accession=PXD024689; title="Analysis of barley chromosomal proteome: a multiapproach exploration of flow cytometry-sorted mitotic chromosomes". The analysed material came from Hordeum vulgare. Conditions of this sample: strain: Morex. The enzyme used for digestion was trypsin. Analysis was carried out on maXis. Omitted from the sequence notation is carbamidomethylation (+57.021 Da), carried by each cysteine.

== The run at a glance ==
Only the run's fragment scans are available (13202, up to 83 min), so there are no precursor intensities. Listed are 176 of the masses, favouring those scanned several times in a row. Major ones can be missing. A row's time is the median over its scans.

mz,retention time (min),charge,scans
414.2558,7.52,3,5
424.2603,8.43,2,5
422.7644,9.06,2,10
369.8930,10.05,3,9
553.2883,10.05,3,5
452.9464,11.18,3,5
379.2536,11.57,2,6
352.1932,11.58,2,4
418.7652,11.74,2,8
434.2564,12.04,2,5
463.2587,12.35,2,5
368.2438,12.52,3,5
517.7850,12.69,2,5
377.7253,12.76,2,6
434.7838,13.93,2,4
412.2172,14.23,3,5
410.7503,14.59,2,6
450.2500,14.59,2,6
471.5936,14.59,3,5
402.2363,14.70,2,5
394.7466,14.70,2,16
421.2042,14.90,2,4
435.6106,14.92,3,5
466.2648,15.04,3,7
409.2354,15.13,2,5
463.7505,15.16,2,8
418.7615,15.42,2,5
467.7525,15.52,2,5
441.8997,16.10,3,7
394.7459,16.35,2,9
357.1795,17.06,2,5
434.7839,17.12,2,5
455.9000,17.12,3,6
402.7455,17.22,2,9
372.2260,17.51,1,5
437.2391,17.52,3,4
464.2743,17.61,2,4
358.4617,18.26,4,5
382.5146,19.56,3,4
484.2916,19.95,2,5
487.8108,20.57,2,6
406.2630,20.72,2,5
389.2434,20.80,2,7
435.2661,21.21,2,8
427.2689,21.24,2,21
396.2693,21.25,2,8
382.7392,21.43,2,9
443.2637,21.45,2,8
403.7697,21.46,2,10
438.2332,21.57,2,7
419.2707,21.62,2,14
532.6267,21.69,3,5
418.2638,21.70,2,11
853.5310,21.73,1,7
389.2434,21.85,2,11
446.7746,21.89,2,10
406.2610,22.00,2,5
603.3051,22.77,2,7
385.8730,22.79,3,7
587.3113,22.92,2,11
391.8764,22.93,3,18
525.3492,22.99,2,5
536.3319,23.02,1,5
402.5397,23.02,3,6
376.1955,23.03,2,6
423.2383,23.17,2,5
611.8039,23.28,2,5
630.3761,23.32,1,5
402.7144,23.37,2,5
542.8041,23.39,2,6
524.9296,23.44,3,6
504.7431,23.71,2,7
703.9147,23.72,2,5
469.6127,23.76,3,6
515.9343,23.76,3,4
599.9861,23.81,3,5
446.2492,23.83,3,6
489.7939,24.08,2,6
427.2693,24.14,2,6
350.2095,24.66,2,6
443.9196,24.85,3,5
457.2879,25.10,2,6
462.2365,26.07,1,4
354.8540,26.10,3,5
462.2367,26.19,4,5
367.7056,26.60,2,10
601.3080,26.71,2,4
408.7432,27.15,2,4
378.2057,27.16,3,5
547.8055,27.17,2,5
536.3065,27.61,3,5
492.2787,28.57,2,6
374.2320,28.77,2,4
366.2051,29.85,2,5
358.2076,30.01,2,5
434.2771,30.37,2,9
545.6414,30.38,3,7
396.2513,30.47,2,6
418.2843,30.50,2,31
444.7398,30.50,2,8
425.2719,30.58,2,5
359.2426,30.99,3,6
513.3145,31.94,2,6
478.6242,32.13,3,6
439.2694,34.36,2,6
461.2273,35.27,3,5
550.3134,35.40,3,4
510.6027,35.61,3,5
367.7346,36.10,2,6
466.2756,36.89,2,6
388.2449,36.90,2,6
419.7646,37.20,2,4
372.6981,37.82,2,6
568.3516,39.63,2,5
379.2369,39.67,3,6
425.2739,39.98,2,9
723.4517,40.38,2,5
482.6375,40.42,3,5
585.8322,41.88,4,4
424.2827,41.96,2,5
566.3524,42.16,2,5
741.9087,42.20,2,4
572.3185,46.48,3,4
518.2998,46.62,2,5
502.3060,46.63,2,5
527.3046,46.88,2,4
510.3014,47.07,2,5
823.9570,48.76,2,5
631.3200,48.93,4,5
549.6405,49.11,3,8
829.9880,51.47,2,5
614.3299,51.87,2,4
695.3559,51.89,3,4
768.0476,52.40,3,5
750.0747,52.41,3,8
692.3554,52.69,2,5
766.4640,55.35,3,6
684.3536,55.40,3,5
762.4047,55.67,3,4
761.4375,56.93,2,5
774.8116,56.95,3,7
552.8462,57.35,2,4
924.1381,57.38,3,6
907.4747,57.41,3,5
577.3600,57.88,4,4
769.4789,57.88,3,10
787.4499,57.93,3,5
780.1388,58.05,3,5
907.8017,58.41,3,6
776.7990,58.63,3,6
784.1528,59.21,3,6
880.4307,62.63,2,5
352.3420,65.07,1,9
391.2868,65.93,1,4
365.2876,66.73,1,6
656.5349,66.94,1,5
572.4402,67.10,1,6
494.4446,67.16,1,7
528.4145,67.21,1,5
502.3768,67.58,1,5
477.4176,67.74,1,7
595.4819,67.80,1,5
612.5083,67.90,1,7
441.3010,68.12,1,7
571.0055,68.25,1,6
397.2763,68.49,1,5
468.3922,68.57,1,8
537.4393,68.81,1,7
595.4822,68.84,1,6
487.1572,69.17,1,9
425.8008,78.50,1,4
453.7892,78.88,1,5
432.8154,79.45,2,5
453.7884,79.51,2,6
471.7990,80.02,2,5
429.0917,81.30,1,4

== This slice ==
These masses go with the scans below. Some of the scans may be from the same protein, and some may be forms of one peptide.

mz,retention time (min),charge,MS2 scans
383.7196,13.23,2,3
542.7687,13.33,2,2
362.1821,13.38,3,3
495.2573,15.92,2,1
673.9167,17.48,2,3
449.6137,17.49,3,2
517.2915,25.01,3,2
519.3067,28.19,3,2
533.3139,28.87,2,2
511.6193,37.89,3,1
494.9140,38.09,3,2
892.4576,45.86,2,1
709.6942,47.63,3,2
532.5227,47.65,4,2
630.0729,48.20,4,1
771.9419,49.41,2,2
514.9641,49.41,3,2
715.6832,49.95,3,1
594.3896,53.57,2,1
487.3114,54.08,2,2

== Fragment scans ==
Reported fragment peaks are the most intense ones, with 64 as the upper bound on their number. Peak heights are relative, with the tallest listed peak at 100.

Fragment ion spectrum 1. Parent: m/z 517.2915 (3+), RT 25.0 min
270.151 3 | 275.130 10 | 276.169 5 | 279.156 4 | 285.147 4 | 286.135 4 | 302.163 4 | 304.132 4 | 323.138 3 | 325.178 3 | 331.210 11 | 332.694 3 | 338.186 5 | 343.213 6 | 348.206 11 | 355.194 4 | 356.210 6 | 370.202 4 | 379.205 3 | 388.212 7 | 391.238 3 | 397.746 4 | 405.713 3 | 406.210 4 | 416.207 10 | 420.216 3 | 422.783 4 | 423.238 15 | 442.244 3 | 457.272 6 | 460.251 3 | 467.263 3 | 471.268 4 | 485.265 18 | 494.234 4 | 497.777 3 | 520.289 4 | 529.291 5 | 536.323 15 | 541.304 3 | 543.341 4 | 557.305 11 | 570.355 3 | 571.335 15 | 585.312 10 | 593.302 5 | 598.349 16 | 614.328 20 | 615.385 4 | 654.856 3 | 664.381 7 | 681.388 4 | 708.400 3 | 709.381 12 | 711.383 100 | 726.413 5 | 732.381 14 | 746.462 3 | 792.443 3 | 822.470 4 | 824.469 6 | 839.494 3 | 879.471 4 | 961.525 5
Match: QLPIHHIPGPEGVR - good
Fragment assignments:
ion	m/z
y5-H2O++	270.151
y5++	279.156
y3	331.210
int(PIH)	348.206
b6-NH3++	355.194
int(IHH)	388.212
y4-H2O	442.244
y4	460.251
int(PIHH)	485.265
y5	557.305
b5-H2O	571.335
int(PIHHI)	598.349
y6	614.328
y12++	654.856
b6-H2O	708.400
b6-NH3	709.381
y7	711.383
b6	726.413
b7-NH3	822.470
y8	824.469
b7	839.494
y9	961.525

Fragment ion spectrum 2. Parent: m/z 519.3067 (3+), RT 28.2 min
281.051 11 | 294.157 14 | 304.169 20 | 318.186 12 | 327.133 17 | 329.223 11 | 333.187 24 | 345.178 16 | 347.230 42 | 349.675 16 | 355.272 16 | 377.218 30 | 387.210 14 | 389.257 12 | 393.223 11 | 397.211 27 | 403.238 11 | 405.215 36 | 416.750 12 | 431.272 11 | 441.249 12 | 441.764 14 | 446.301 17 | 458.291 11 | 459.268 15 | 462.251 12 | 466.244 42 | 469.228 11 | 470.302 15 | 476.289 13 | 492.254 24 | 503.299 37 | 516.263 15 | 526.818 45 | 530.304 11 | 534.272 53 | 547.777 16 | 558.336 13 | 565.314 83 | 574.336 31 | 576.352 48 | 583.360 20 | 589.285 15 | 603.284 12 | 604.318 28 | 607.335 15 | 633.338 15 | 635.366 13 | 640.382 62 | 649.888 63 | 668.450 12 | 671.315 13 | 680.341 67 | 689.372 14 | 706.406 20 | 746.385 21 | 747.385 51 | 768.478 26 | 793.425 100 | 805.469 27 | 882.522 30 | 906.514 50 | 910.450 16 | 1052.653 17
Match: SGLFVGINKGHVVTK - firm
Fragment assignments:
ion	m/z
int(GHV)	294.157
int(FVG)	304.169
int(GLF)	318.186
y3-H2O	329.223
y3	347.230
a4	377.218
b4	405.215
y8++	441.764
y4	446.301
y10++	526.818
y11++	576.352
y5	583.360
y6	640.382
y12++	649.888
y7	768.478
y8	882.522
Probable second peptide in the scan: KLIDVGFSR (2+, m/z 517.81): b3 355.272, y4 466.244, b4 470.302, y5 565.314, y6 680.341, y7 793.425, y8 906.514

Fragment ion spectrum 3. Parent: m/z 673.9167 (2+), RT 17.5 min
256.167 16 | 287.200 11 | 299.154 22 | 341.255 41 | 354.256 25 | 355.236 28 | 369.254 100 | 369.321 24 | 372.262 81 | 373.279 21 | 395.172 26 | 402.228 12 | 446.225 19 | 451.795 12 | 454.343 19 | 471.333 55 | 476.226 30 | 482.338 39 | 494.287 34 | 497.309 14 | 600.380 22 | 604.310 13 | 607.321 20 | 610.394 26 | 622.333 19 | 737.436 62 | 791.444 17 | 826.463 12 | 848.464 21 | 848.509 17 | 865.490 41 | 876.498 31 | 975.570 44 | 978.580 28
Match: LAALLQHEVKPK - firm
Fragment assignments:
ion	m/z
b3	256.167
a4	341.255
y3-NH3	355.236
b4	369.254
y3	372.262
int(QHE)	395.172
a5	454.343
y4	471.333
b5	482.338
y5	600.380
b6	610.394
y6	737.436
y7-NH3	848.464
a8	848.509
y7	865.490
b8	876.498
b9	975.570
y8	978.580

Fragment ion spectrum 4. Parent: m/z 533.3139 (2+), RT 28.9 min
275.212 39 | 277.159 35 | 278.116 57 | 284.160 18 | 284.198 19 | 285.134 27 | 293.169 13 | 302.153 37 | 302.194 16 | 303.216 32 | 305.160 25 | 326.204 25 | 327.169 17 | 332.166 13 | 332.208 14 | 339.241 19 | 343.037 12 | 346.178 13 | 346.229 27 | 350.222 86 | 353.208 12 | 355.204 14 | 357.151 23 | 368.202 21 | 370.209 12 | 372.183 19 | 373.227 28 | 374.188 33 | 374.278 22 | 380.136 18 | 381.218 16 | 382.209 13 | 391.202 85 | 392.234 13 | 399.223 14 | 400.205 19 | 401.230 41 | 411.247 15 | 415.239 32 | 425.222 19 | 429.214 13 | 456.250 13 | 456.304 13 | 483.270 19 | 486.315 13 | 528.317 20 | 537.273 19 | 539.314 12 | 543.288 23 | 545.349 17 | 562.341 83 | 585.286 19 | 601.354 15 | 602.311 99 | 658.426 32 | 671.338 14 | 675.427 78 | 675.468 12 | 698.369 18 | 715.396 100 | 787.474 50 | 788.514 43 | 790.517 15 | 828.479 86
Match: NYILGMVKK - firm
Fragment assignments:
ion	m/z
y2	275.212
b2	278.116
int(ILG)	284.198
int(LGM)	302.153
y3	374.278
b3	391.202
int(ILGM)	415.239
b5-H2O	543.288
y5	562.341
y6	675.427
y7	788.514

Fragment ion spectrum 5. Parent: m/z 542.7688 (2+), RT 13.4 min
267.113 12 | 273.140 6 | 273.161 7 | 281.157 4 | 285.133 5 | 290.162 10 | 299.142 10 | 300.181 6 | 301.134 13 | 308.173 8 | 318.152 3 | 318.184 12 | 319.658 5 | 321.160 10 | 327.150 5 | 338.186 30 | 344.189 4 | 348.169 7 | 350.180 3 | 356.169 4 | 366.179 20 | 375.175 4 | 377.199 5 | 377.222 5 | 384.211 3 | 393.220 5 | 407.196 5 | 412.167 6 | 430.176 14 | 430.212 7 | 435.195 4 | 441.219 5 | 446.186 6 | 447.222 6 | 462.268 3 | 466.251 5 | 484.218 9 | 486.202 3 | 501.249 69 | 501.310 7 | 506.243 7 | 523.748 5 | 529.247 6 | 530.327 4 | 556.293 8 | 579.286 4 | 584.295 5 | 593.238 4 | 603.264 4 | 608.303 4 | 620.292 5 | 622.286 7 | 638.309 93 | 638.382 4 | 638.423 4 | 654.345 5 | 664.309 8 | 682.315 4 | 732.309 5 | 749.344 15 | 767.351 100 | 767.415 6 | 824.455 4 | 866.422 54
Match: AFVEHYYR - firm
Fragment assignments:
ion	m/z
int(HY)	301.134
b3	318.184
y4++	319.658
y2-NH3	321.160
y2	338.186
int(VEH-H2O)	348.169
int(VEH)	366.179
y5-H2O++	375.175
int(EHY-H2O)	412.167
int(EHY)	430.176
b4	447.222
y3-NH3	484.218
y3	501.249
int(VEHY)	529.247
int(EHYY)	593.238
y4	638.309
y5-H2O	749.344
y5	767.351
y6	866.422

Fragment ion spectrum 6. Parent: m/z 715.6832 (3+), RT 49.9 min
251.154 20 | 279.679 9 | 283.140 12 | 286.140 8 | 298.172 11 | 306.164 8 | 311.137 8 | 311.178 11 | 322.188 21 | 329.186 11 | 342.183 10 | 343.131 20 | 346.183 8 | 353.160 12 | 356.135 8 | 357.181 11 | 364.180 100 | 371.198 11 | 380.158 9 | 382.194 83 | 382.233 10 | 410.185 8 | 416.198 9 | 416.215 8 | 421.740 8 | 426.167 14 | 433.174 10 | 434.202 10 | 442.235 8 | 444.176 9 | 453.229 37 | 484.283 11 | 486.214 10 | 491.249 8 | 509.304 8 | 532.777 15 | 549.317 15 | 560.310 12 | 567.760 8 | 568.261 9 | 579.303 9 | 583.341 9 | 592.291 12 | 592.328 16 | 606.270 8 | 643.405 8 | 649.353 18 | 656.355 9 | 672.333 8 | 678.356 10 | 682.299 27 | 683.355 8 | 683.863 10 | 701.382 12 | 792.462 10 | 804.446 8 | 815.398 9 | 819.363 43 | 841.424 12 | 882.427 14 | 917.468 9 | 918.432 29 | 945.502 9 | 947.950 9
Match: HLMPLGPGNFYVHNDMFR - firm
Fragment assignments:
ion	m/z
b2	251.154
y2	322.188
b3-H2O	364.180
b3	382.194
y6++	410.185
int(PGNF)	416.198
y3	453.229
b10++	532.777
y4	568.261
b5	592.328
y9-NH3++	606.270
b6	649.353
y5	682.299
y6	819.363
y15++	882.427
b9	917.468
y7	918.432
y16++	947.950

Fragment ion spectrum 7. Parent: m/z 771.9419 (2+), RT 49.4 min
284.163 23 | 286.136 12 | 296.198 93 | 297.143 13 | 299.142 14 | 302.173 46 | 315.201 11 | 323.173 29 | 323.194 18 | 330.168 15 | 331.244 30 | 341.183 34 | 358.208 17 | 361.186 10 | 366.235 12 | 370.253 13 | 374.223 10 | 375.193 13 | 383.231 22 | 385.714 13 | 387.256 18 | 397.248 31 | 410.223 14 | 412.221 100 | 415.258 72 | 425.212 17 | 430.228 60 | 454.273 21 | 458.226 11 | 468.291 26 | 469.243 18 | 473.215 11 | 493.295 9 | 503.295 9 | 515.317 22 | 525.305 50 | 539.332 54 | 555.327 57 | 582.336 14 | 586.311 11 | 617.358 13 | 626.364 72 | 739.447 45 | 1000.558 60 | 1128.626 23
Match: ISITGAGGFIASHIAK - good
Fragment assignments:
ion	m/z
int(SIT-H2O)	284.163
b3-H2O	296.198
int(SIT)	302.173
b4-H2O	397.248
b4	415.258
b5-H2O	454.273
y4	468.291
b6-H2O	525.305
y5	555.327
b7-H2O	582.336
y6	626.364
y7	739.447
y10	1000.558
y12	1128.626

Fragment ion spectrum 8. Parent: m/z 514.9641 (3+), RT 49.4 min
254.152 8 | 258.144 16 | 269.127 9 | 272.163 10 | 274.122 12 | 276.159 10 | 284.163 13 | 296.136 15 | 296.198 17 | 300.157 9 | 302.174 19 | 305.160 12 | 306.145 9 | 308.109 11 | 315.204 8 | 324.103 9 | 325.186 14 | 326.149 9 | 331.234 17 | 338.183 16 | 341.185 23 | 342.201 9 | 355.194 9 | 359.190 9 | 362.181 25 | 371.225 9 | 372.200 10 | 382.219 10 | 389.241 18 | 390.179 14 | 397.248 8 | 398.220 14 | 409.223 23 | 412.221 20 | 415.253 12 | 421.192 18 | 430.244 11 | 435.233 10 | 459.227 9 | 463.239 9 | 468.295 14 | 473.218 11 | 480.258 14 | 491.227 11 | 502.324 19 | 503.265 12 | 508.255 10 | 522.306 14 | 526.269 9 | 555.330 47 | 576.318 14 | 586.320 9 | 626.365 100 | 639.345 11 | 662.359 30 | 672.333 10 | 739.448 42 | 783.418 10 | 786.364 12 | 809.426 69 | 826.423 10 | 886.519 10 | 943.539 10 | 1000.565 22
Same neutral mass as scan 7, in a different charge state and at about the same time. The peaks in common include that scan's b4, y4, y5, y6, y7 and y10.
Match: ISITGAGGFIASHIAK - firm
Fragment assignments:
ion	m/z
int(ITG-H2O)	254.152
int(ITG)	272.163
int(SIT-H2O)	284.163
int(ASH)	296.136
b3-H2O	296.198
int(SIT)	302.174
y3	331.234
int(SHI)	338.183
b4-H2O	397.248
int(IASH)	409.223
b4	415.253
y4	468.295
y5	555.330
y6	626.365
b8-H2O	639.345
y7	739.448
y8	886.519
y9	943.539
y10	1000.565

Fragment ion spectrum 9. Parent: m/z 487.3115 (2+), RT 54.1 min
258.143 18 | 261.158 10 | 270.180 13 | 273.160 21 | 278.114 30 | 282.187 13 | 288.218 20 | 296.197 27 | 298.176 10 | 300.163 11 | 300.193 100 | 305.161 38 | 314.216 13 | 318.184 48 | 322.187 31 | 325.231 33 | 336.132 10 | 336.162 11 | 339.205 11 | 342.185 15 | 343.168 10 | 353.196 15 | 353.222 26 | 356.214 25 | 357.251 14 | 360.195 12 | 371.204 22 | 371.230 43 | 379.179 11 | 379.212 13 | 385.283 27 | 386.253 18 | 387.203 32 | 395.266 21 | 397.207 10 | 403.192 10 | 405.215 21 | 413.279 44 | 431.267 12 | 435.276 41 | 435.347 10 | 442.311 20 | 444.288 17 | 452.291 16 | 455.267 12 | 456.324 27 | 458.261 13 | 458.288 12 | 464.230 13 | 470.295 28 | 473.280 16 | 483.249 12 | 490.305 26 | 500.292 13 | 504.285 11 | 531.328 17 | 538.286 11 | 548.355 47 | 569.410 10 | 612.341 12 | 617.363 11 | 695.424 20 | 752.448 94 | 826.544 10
Match: FGLSLVLKP - good
Fragment assignments:
ion	m/z
b3	318.184
y3	357.251
b4-H2O	387.203
b4	405.215
y4	456.324
b5-H2O	500.292
y5	569.410
b6	617.363
y8	826.544

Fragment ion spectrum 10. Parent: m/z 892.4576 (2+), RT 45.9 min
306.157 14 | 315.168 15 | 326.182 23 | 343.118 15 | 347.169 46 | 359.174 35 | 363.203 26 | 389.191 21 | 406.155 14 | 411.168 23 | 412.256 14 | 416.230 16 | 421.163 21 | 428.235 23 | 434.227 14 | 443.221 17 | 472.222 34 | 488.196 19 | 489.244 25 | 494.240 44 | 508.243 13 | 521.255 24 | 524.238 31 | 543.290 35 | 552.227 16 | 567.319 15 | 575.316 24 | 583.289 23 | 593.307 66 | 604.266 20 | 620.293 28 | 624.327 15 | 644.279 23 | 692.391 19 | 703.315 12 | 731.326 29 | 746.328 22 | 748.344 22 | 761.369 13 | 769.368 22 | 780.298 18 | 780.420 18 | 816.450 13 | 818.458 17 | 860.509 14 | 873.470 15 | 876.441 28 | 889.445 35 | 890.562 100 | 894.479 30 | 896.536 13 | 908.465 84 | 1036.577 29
Match: IFNNMQKPAFVFDGR - firm
Fragment assignments:
ion	m/z
y3	347.169
b4-NH3	472.222
int(NNMQ)	488.196
b4	489.244
y4	494.240
y5	593.307
b5	620.293
b6-NH3	731.326
b6	748.344
b7	876.441
y8	908.465
y9	1036.577

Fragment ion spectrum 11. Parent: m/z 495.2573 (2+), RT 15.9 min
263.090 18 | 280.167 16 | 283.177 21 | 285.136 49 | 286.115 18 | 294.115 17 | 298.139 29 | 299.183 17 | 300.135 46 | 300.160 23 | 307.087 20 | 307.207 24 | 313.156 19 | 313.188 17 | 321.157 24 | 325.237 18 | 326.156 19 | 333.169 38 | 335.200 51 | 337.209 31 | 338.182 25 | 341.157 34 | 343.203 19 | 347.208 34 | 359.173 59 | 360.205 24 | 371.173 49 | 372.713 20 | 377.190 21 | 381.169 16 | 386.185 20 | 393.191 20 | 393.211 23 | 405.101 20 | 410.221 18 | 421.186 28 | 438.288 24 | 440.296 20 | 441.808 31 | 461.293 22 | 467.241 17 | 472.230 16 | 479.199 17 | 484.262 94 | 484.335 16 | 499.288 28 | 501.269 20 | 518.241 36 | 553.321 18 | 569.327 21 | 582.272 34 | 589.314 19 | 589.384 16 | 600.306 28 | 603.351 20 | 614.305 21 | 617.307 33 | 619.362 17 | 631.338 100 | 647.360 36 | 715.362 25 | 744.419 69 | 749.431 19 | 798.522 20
Match: NMLFHTAR - tentative
Fragment assignments:
ion	m/z
b5-H2O++	313.156
y3	347.208
b3	359.173
y6++	372.713
int(FHT)	386.185
y4-NH3	467.241
y4	484.262
y5-NH3	614.305
y5	631.338
y6	744.419

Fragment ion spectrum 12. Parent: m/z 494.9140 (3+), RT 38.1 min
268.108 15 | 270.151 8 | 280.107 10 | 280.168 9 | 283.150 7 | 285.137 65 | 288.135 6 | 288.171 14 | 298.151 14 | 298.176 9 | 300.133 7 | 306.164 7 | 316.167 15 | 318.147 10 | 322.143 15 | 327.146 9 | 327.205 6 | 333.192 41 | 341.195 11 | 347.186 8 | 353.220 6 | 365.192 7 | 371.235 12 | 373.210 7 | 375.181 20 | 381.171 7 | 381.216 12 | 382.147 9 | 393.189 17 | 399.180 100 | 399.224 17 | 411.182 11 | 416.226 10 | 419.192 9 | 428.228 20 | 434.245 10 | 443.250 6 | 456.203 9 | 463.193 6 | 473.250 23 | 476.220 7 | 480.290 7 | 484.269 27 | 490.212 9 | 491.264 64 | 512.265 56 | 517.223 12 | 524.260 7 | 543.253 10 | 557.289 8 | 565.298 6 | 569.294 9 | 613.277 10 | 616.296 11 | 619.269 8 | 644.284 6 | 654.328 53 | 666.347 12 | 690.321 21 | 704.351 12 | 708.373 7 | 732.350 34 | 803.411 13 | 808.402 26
Match: FHNIYGPYGTWK - firm
Fragment assignments:
ion	m/z
b2	285.137
int(TW)	288.135
y2-NH3	316.167
int(YGP)	318.147
int(YGT)	322.143
y2	333.192
b3-H2O	381.171
b3	399.180
int(PYGT)	419.192
y3	434.245
y4-H2O	473.250
a4	484.269
y4	491.264
b4	512.265
y5	654.328
a6	704.351
b6	732.350
y7	808.402

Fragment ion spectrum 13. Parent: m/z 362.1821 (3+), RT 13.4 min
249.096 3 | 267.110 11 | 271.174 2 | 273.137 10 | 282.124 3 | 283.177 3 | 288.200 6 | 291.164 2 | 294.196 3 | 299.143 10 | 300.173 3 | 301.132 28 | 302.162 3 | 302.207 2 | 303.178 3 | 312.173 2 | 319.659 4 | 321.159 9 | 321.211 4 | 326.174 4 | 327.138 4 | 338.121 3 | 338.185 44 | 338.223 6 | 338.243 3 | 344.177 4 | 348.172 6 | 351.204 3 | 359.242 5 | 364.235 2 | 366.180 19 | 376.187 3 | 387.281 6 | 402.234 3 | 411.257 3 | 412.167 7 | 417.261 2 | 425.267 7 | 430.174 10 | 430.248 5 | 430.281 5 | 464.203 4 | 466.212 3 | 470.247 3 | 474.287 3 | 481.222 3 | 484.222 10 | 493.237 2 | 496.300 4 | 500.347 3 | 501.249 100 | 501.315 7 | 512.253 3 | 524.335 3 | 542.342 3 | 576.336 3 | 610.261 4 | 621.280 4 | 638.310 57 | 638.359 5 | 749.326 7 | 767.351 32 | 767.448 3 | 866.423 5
The same neutral mass as scan 5, in a different charge state and at about the same time. Recurring here: scan 5's y2, y3, y4, y4++, y5 and y6.
Match: AFVEHYYR - firm
Fragment assignments:
ion	m/z
int(EH)	267.110
int(HY-CO)	273.137
int(YY-CO)	299.143
b3-H2O	300.173
int(HY)	301.132
y4++	319.659
y2-NH3	321.159
int(YY)	327.138
y2	338.185
int(VEH-H2O)	348.172
int(VEH)	366.180
int(FVE)	376.187
int(EHY-H2O)	412.167
int(EHY)	430.174
y3-NH3	484.222
y3	501.249
y4-NH3	621.280
y4	638.310
y5	767.351
y6	866.423

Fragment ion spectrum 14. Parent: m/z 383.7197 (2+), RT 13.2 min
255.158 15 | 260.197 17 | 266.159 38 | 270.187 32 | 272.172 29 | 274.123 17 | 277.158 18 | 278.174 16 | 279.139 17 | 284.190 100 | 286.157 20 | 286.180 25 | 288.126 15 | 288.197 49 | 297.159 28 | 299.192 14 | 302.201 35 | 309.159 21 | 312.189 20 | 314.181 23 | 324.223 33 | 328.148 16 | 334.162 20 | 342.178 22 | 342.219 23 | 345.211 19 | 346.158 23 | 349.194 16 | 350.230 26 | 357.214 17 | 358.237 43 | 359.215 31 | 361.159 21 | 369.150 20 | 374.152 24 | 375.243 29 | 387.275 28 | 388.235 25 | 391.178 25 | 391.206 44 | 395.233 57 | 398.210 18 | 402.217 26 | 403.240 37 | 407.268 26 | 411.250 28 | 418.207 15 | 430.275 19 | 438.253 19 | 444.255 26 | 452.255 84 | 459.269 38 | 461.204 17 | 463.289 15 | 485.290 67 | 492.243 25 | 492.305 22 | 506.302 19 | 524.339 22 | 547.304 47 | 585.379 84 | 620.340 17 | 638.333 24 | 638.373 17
Match: no peptide assigned

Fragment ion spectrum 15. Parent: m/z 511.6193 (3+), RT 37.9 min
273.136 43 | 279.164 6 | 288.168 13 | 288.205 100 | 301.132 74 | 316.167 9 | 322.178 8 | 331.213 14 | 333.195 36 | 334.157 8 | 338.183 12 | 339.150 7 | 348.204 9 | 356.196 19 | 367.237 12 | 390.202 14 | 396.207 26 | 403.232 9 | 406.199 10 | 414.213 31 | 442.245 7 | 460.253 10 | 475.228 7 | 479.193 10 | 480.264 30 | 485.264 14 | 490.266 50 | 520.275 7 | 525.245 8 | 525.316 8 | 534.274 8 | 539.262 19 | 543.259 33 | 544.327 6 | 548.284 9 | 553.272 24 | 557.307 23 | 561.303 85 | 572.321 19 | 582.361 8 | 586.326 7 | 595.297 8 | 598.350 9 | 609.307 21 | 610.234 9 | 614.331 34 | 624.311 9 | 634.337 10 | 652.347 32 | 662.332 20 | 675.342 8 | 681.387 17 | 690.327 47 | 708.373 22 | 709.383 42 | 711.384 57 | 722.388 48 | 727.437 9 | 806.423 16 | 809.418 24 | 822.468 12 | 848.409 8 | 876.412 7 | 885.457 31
Against scan 1, this peptide measures about 17.02 Da lighter. Shared peaks include that scan's y3, y4, y5, y6 and y7. Shifted by that mass: that scan's b6 to 709.383, b7 to 822.468.
Match: (-17.03)-QLPIHHIPGPEGVR - firm
Fragment assignments:
ion	m/z
b3	322.178
y3	331.213
int(PIH)	348.204
y7++	356.196
y4-H2O	442.245
y4	460.253
b9-NH3++	480.264
int(PIHH)	485.264
a5	544.327
y5	557.307
b5	572.321
int(PIHHI)	598.350
y6	614.331
a6	681.387
b6	709.383
y7	711.384
b7	822.468
Probable second peptide in the scan: HYIEFWK (2+, m/z 511.76): b2 301.132, y2 333.195, b4 543.259, y4 609.307, b5 690.327, y5 722.388, b6 876.412, y6 885.457

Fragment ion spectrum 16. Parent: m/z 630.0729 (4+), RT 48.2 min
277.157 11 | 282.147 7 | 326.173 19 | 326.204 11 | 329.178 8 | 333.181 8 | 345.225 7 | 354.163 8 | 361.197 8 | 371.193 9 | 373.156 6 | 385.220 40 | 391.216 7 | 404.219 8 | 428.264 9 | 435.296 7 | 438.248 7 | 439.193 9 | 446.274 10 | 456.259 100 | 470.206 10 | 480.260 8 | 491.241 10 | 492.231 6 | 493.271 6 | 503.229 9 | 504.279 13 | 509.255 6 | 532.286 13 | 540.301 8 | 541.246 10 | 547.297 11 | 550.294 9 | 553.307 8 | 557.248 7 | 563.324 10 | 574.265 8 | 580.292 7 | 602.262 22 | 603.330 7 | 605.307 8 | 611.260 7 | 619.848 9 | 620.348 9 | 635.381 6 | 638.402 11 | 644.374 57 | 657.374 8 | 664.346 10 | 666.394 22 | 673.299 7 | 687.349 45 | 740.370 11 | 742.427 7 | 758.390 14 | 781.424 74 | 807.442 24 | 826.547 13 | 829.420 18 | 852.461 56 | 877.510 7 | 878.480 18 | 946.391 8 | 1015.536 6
Match: RLDAPLDAWAYTEHAYPTTVAR - firm
Fragment assignments:
ion	m/z
b5++	277.157
int(PLD)	326.173
y3	345.225
b3	385.220
b7++	391.216
y7++	404.219
y4-H2O	428.264
b4-H2O	438.248
int(TEHA)	439.193
y4	446.274
b4	456.259
b5	553.307
a6	638.402
y6	644.374
b6	666.394
b12++	687.349
y13++	740.370
b7	781.424
y7	807.442
b8	852.461
y8	878.480
y9	1015.536

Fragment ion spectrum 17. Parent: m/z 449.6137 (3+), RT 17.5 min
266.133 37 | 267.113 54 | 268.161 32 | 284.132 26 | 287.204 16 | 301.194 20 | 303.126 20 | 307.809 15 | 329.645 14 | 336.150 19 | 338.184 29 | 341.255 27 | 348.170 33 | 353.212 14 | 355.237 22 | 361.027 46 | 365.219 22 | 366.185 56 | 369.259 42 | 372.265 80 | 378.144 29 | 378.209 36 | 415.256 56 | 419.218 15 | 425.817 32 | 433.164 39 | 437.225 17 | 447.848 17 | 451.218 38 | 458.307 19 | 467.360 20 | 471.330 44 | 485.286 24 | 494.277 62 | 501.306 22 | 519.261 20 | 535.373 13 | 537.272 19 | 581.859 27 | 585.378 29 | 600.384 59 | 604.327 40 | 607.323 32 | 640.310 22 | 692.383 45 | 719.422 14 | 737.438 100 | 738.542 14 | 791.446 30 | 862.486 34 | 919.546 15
The same neutral mass as scan 3, at another charge and at about the same time. The peaks in common include that scan's y3, y4 and y6.
Match: LAALLQHEVKPK - good
Fragment assignments:
ion	m/z
y3-NH3	355.237
b7-H2O++	365.219
y3	372.265
y4	471.330
y10++	581.859
y6-H2O	719.422
y6	737.438

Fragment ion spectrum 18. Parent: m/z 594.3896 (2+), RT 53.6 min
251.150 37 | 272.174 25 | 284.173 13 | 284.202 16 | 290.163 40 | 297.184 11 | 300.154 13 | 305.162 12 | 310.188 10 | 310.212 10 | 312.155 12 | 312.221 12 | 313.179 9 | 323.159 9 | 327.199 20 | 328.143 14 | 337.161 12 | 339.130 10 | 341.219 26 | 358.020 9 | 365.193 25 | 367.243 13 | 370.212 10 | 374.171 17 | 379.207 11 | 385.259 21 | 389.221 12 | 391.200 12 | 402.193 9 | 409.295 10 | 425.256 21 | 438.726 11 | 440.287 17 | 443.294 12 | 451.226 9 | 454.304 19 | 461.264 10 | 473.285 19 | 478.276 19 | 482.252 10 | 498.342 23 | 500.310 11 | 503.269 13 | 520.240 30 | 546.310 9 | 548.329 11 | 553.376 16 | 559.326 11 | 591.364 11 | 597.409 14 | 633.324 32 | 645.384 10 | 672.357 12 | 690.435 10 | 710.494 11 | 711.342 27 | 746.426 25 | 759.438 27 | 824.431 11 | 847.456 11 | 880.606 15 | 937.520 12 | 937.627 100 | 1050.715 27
Match: HLGGLLVLLPR - firm
Fragment assignments:
ion	m/z
b2	251.150
y2	272.174
b3-H2O	290.163
int(LGGL)	341.219
b4	365.193
y3	385.259
b5	478.276
y4	498.342
b6	591.364
y5	597.409
b7	690.435
y6	710.494
y8	880.606
y9	937.627
y10	1050.715

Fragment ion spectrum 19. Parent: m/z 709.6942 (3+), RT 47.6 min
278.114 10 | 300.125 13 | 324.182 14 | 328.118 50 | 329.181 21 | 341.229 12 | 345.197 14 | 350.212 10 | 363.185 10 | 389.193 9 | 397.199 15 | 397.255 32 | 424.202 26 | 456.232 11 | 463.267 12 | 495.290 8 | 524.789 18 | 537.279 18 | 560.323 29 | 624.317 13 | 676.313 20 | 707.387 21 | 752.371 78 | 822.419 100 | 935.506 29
Match: SQISHAQPDDLIDFYHLK - firm
Fragment assignments:
ion	m/z
int(PDD)	328.118
b3	329.181
y3	397.255
y8++	524.789
y4	560.323
b6	624.317
y5	707.387
b7	752.371
y6	822.419
y7	935.506

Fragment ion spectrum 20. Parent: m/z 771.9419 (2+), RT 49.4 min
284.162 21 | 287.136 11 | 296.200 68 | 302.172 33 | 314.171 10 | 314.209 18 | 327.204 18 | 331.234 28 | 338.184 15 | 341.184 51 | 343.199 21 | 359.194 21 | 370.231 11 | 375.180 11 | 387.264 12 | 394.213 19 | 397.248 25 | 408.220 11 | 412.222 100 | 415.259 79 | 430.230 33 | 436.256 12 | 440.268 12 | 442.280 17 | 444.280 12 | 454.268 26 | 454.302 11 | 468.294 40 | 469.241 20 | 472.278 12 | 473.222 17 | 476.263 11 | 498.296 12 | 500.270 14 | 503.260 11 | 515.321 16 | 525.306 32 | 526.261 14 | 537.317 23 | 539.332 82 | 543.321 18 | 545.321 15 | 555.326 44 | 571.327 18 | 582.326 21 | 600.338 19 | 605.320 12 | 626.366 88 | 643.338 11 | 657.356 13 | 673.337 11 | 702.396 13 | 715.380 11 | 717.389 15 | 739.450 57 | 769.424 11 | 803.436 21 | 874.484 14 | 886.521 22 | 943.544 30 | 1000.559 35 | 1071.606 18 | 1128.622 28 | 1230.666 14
Same precursor as scan 7 and at about the same time. Shared peaks include scan 7's b4, y4, y5, y6, y7, y10 and y12.
Match: ISITGAGGFIASHIAK - firm
Fragment assignments:
ion	m/z
int(SIT-H2O)	284.162
int(TGAG)	287.136
b3-H2O	296.200
int(SIT)	302.172
b3	314.209
y3	331.234
int(SHI)	338.184
int(ITGA)	343.199
int(SITG)	359.194
a4	387.264
b4-H2O	397.248
b4	415.259
a5	444.280
b5-H2O	454.268
y4	468.294
b5	472.278
a6	515.321
b6-H2O	525.306
y5-H2O	537.317
b6	543.321
y5	555.326
b7-H2O	582.326
b7	600.338
y6	626.366
b8	657.356
y7	739.450
y8	886.521
y9	943.544
y10	1000.559
y11	1071.606
y12	1128.622

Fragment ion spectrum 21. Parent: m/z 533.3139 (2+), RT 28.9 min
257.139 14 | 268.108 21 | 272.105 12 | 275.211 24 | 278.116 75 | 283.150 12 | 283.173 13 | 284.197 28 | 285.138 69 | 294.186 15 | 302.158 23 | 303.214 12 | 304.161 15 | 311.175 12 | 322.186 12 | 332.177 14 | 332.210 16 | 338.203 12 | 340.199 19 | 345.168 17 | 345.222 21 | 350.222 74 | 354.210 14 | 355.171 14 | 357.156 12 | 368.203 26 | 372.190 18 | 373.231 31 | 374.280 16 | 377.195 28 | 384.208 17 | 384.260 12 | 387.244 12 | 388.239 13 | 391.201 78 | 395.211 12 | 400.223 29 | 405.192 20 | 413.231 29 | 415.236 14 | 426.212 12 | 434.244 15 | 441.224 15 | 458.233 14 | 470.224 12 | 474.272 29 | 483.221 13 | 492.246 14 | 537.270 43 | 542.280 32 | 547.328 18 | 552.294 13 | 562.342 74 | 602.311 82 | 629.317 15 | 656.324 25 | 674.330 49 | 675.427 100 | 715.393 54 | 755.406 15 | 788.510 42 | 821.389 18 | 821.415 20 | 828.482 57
Same precursor as scan 4 and at about the same time. Shared peaks include that scan's b2, b3, y2, y3, y5, y6 and y7.
Match: NYILGMVKK - firm
Fragment assignments:
ion	m/z
y2	275.211
b2	278.116
int(ILG)	284.197
int(LGM)	302.158
y3	374.280
b3	391.201
y5	562.342
y6	675.427
y7	788.510

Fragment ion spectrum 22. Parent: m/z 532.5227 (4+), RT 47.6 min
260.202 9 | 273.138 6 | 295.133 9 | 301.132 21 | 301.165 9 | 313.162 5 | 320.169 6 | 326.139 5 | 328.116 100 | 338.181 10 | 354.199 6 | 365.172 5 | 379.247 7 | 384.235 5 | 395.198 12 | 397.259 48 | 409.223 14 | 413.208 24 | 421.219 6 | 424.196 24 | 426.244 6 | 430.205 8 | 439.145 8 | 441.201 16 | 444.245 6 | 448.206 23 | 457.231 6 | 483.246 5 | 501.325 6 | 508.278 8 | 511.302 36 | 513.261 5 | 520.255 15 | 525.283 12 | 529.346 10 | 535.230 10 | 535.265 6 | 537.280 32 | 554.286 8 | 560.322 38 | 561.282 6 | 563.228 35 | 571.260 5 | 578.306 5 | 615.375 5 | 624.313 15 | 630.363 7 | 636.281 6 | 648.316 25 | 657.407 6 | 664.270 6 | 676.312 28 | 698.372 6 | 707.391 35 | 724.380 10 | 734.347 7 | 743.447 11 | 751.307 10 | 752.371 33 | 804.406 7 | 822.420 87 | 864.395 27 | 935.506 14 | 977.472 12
The same neutral mass as scan 19, at another charge and at about the same time. Recurring here: that scan's b6, b7, y3, y4, y5, y6 and y7.
Match: SQISHAQPDDLIDFYHLK - good
Fragment assignments:
ion	m/z
y2	260.202
int(PDD)	328.116
y5++	354.199
y3-H2O	379.247
y3	397.259
int(ISHA)	409.223
int(SHAQ)	424.196
int(PDDL)	441.201
int(DDLI)	457.231
b5-H2O	535.265
int(PDDLI)	554.286
y4	560.322
int(FYHL)	561.282
int(DFYH)	563.228
b6	624.313
y5	707.391
a7	724.380
b7	752.371
y6-H2O	804.406
y6	822.420
y7	935.506

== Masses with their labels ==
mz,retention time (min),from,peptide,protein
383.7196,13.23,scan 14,no label,-
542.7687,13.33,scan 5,AFVEHYYR,NTF2 domain-containing protein (A0A8I6Y060)
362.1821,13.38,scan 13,AFVEHYYR,NTF2 domain-containing protein (A0A8I6Y060)
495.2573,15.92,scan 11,NMLFHTAR (uncertain),"Uncharacterized protein (A0A8I6WMT9), if the peptide is right"
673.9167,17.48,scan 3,LAALLQHEVKPK,Predicted protein (F2D8E6)
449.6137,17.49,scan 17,LAALLQHEVKPK,Predicted protein (F2D8E6)
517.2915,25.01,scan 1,QLPIHHIPGPEGVR,NAD-dependent epimerase/dehydratase domain-containing protein (A0A8I7BEY5)
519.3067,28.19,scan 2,SGLFVGINKGHVVTK,60S ribosomal protein L36 (F2DCK8)
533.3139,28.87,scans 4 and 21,NYILGMVKK,T-complex protein 1 subunit delta (F2DQB8)
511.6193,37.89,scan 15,(-17.03)-QLPIHHIPGPEGVR,NAD-dependent epimerase/dehydratase domain-containing protein (A0A8I7BEY5)
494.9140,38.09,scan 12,FHNIYGPYGTWK,NAD-dependent epimerase/dehydratase domain-containing protein (A0A8I7BEY5)
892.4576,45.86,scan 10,IFNNMQKPAFVFDGR,UDP-glucose 6-dehydrogenase (F2CQH5)
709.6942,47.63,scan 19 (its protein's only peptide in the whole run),SQISHAQPDDLIDFYHLK,Coatomer subunit beta (A0A8I6WRC9) (rests on one peptide)
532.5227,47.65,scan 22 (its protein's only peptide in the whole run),SQISHAQPDDLIDFYHLK,Coatomer subunit beta (A0A8I6WRC9) (rests on one peptide)
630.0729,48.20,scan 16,RLDAPLDAWAYTEHAYPTTVAR,Uncharacterized protein (A0A8I6WMT9)
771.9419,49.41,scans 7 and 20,ISITGAGGFIASHIAK,NAD-dependent epimerase/dehydratase domain-containing protein (A0A8I7BEY5)
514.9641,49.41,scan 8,ISITGAGGFIASHIAK,NAD-dependent epimerase/dehydratase domain-containing protein (A0A8I7BEY5)
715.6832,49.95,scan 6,HLMPLGPGNFYVHNDMFR,NTF2 domain-containing protein (A0A8I6Y060)
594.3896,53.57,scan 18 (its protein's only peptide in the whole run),HLGGLLVLLPR,Nicalin (A0A8I7BJF2) (rests on one peptide)
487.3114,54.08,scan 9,FGLSLVLKP,Predicted protein (F2D8E6)

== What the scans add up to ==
- Scans 1, 7, 8, 12, 15 and 20: 3 peptides of NAD-dependent epimerase/dehydratase domain-containing protein (LOC123399930, A0A8I7BEY5). These scans cover residues 25-40, 195-206 and 285-298 of its 371 residues.
- Scans 3, 9 and 17: 2 peptides of Predicted protein (LOC123449400, F2D8E6). These scans cover residues 238-249 and 269-277 of its 277 residues.
- Scans 5, 6 and 13: 2 peptides of NTF2 domain-containing protein (LOC123399782, A0A8I6Y060). These scans cover residues 9-16 and 102-119 of its 123 residues.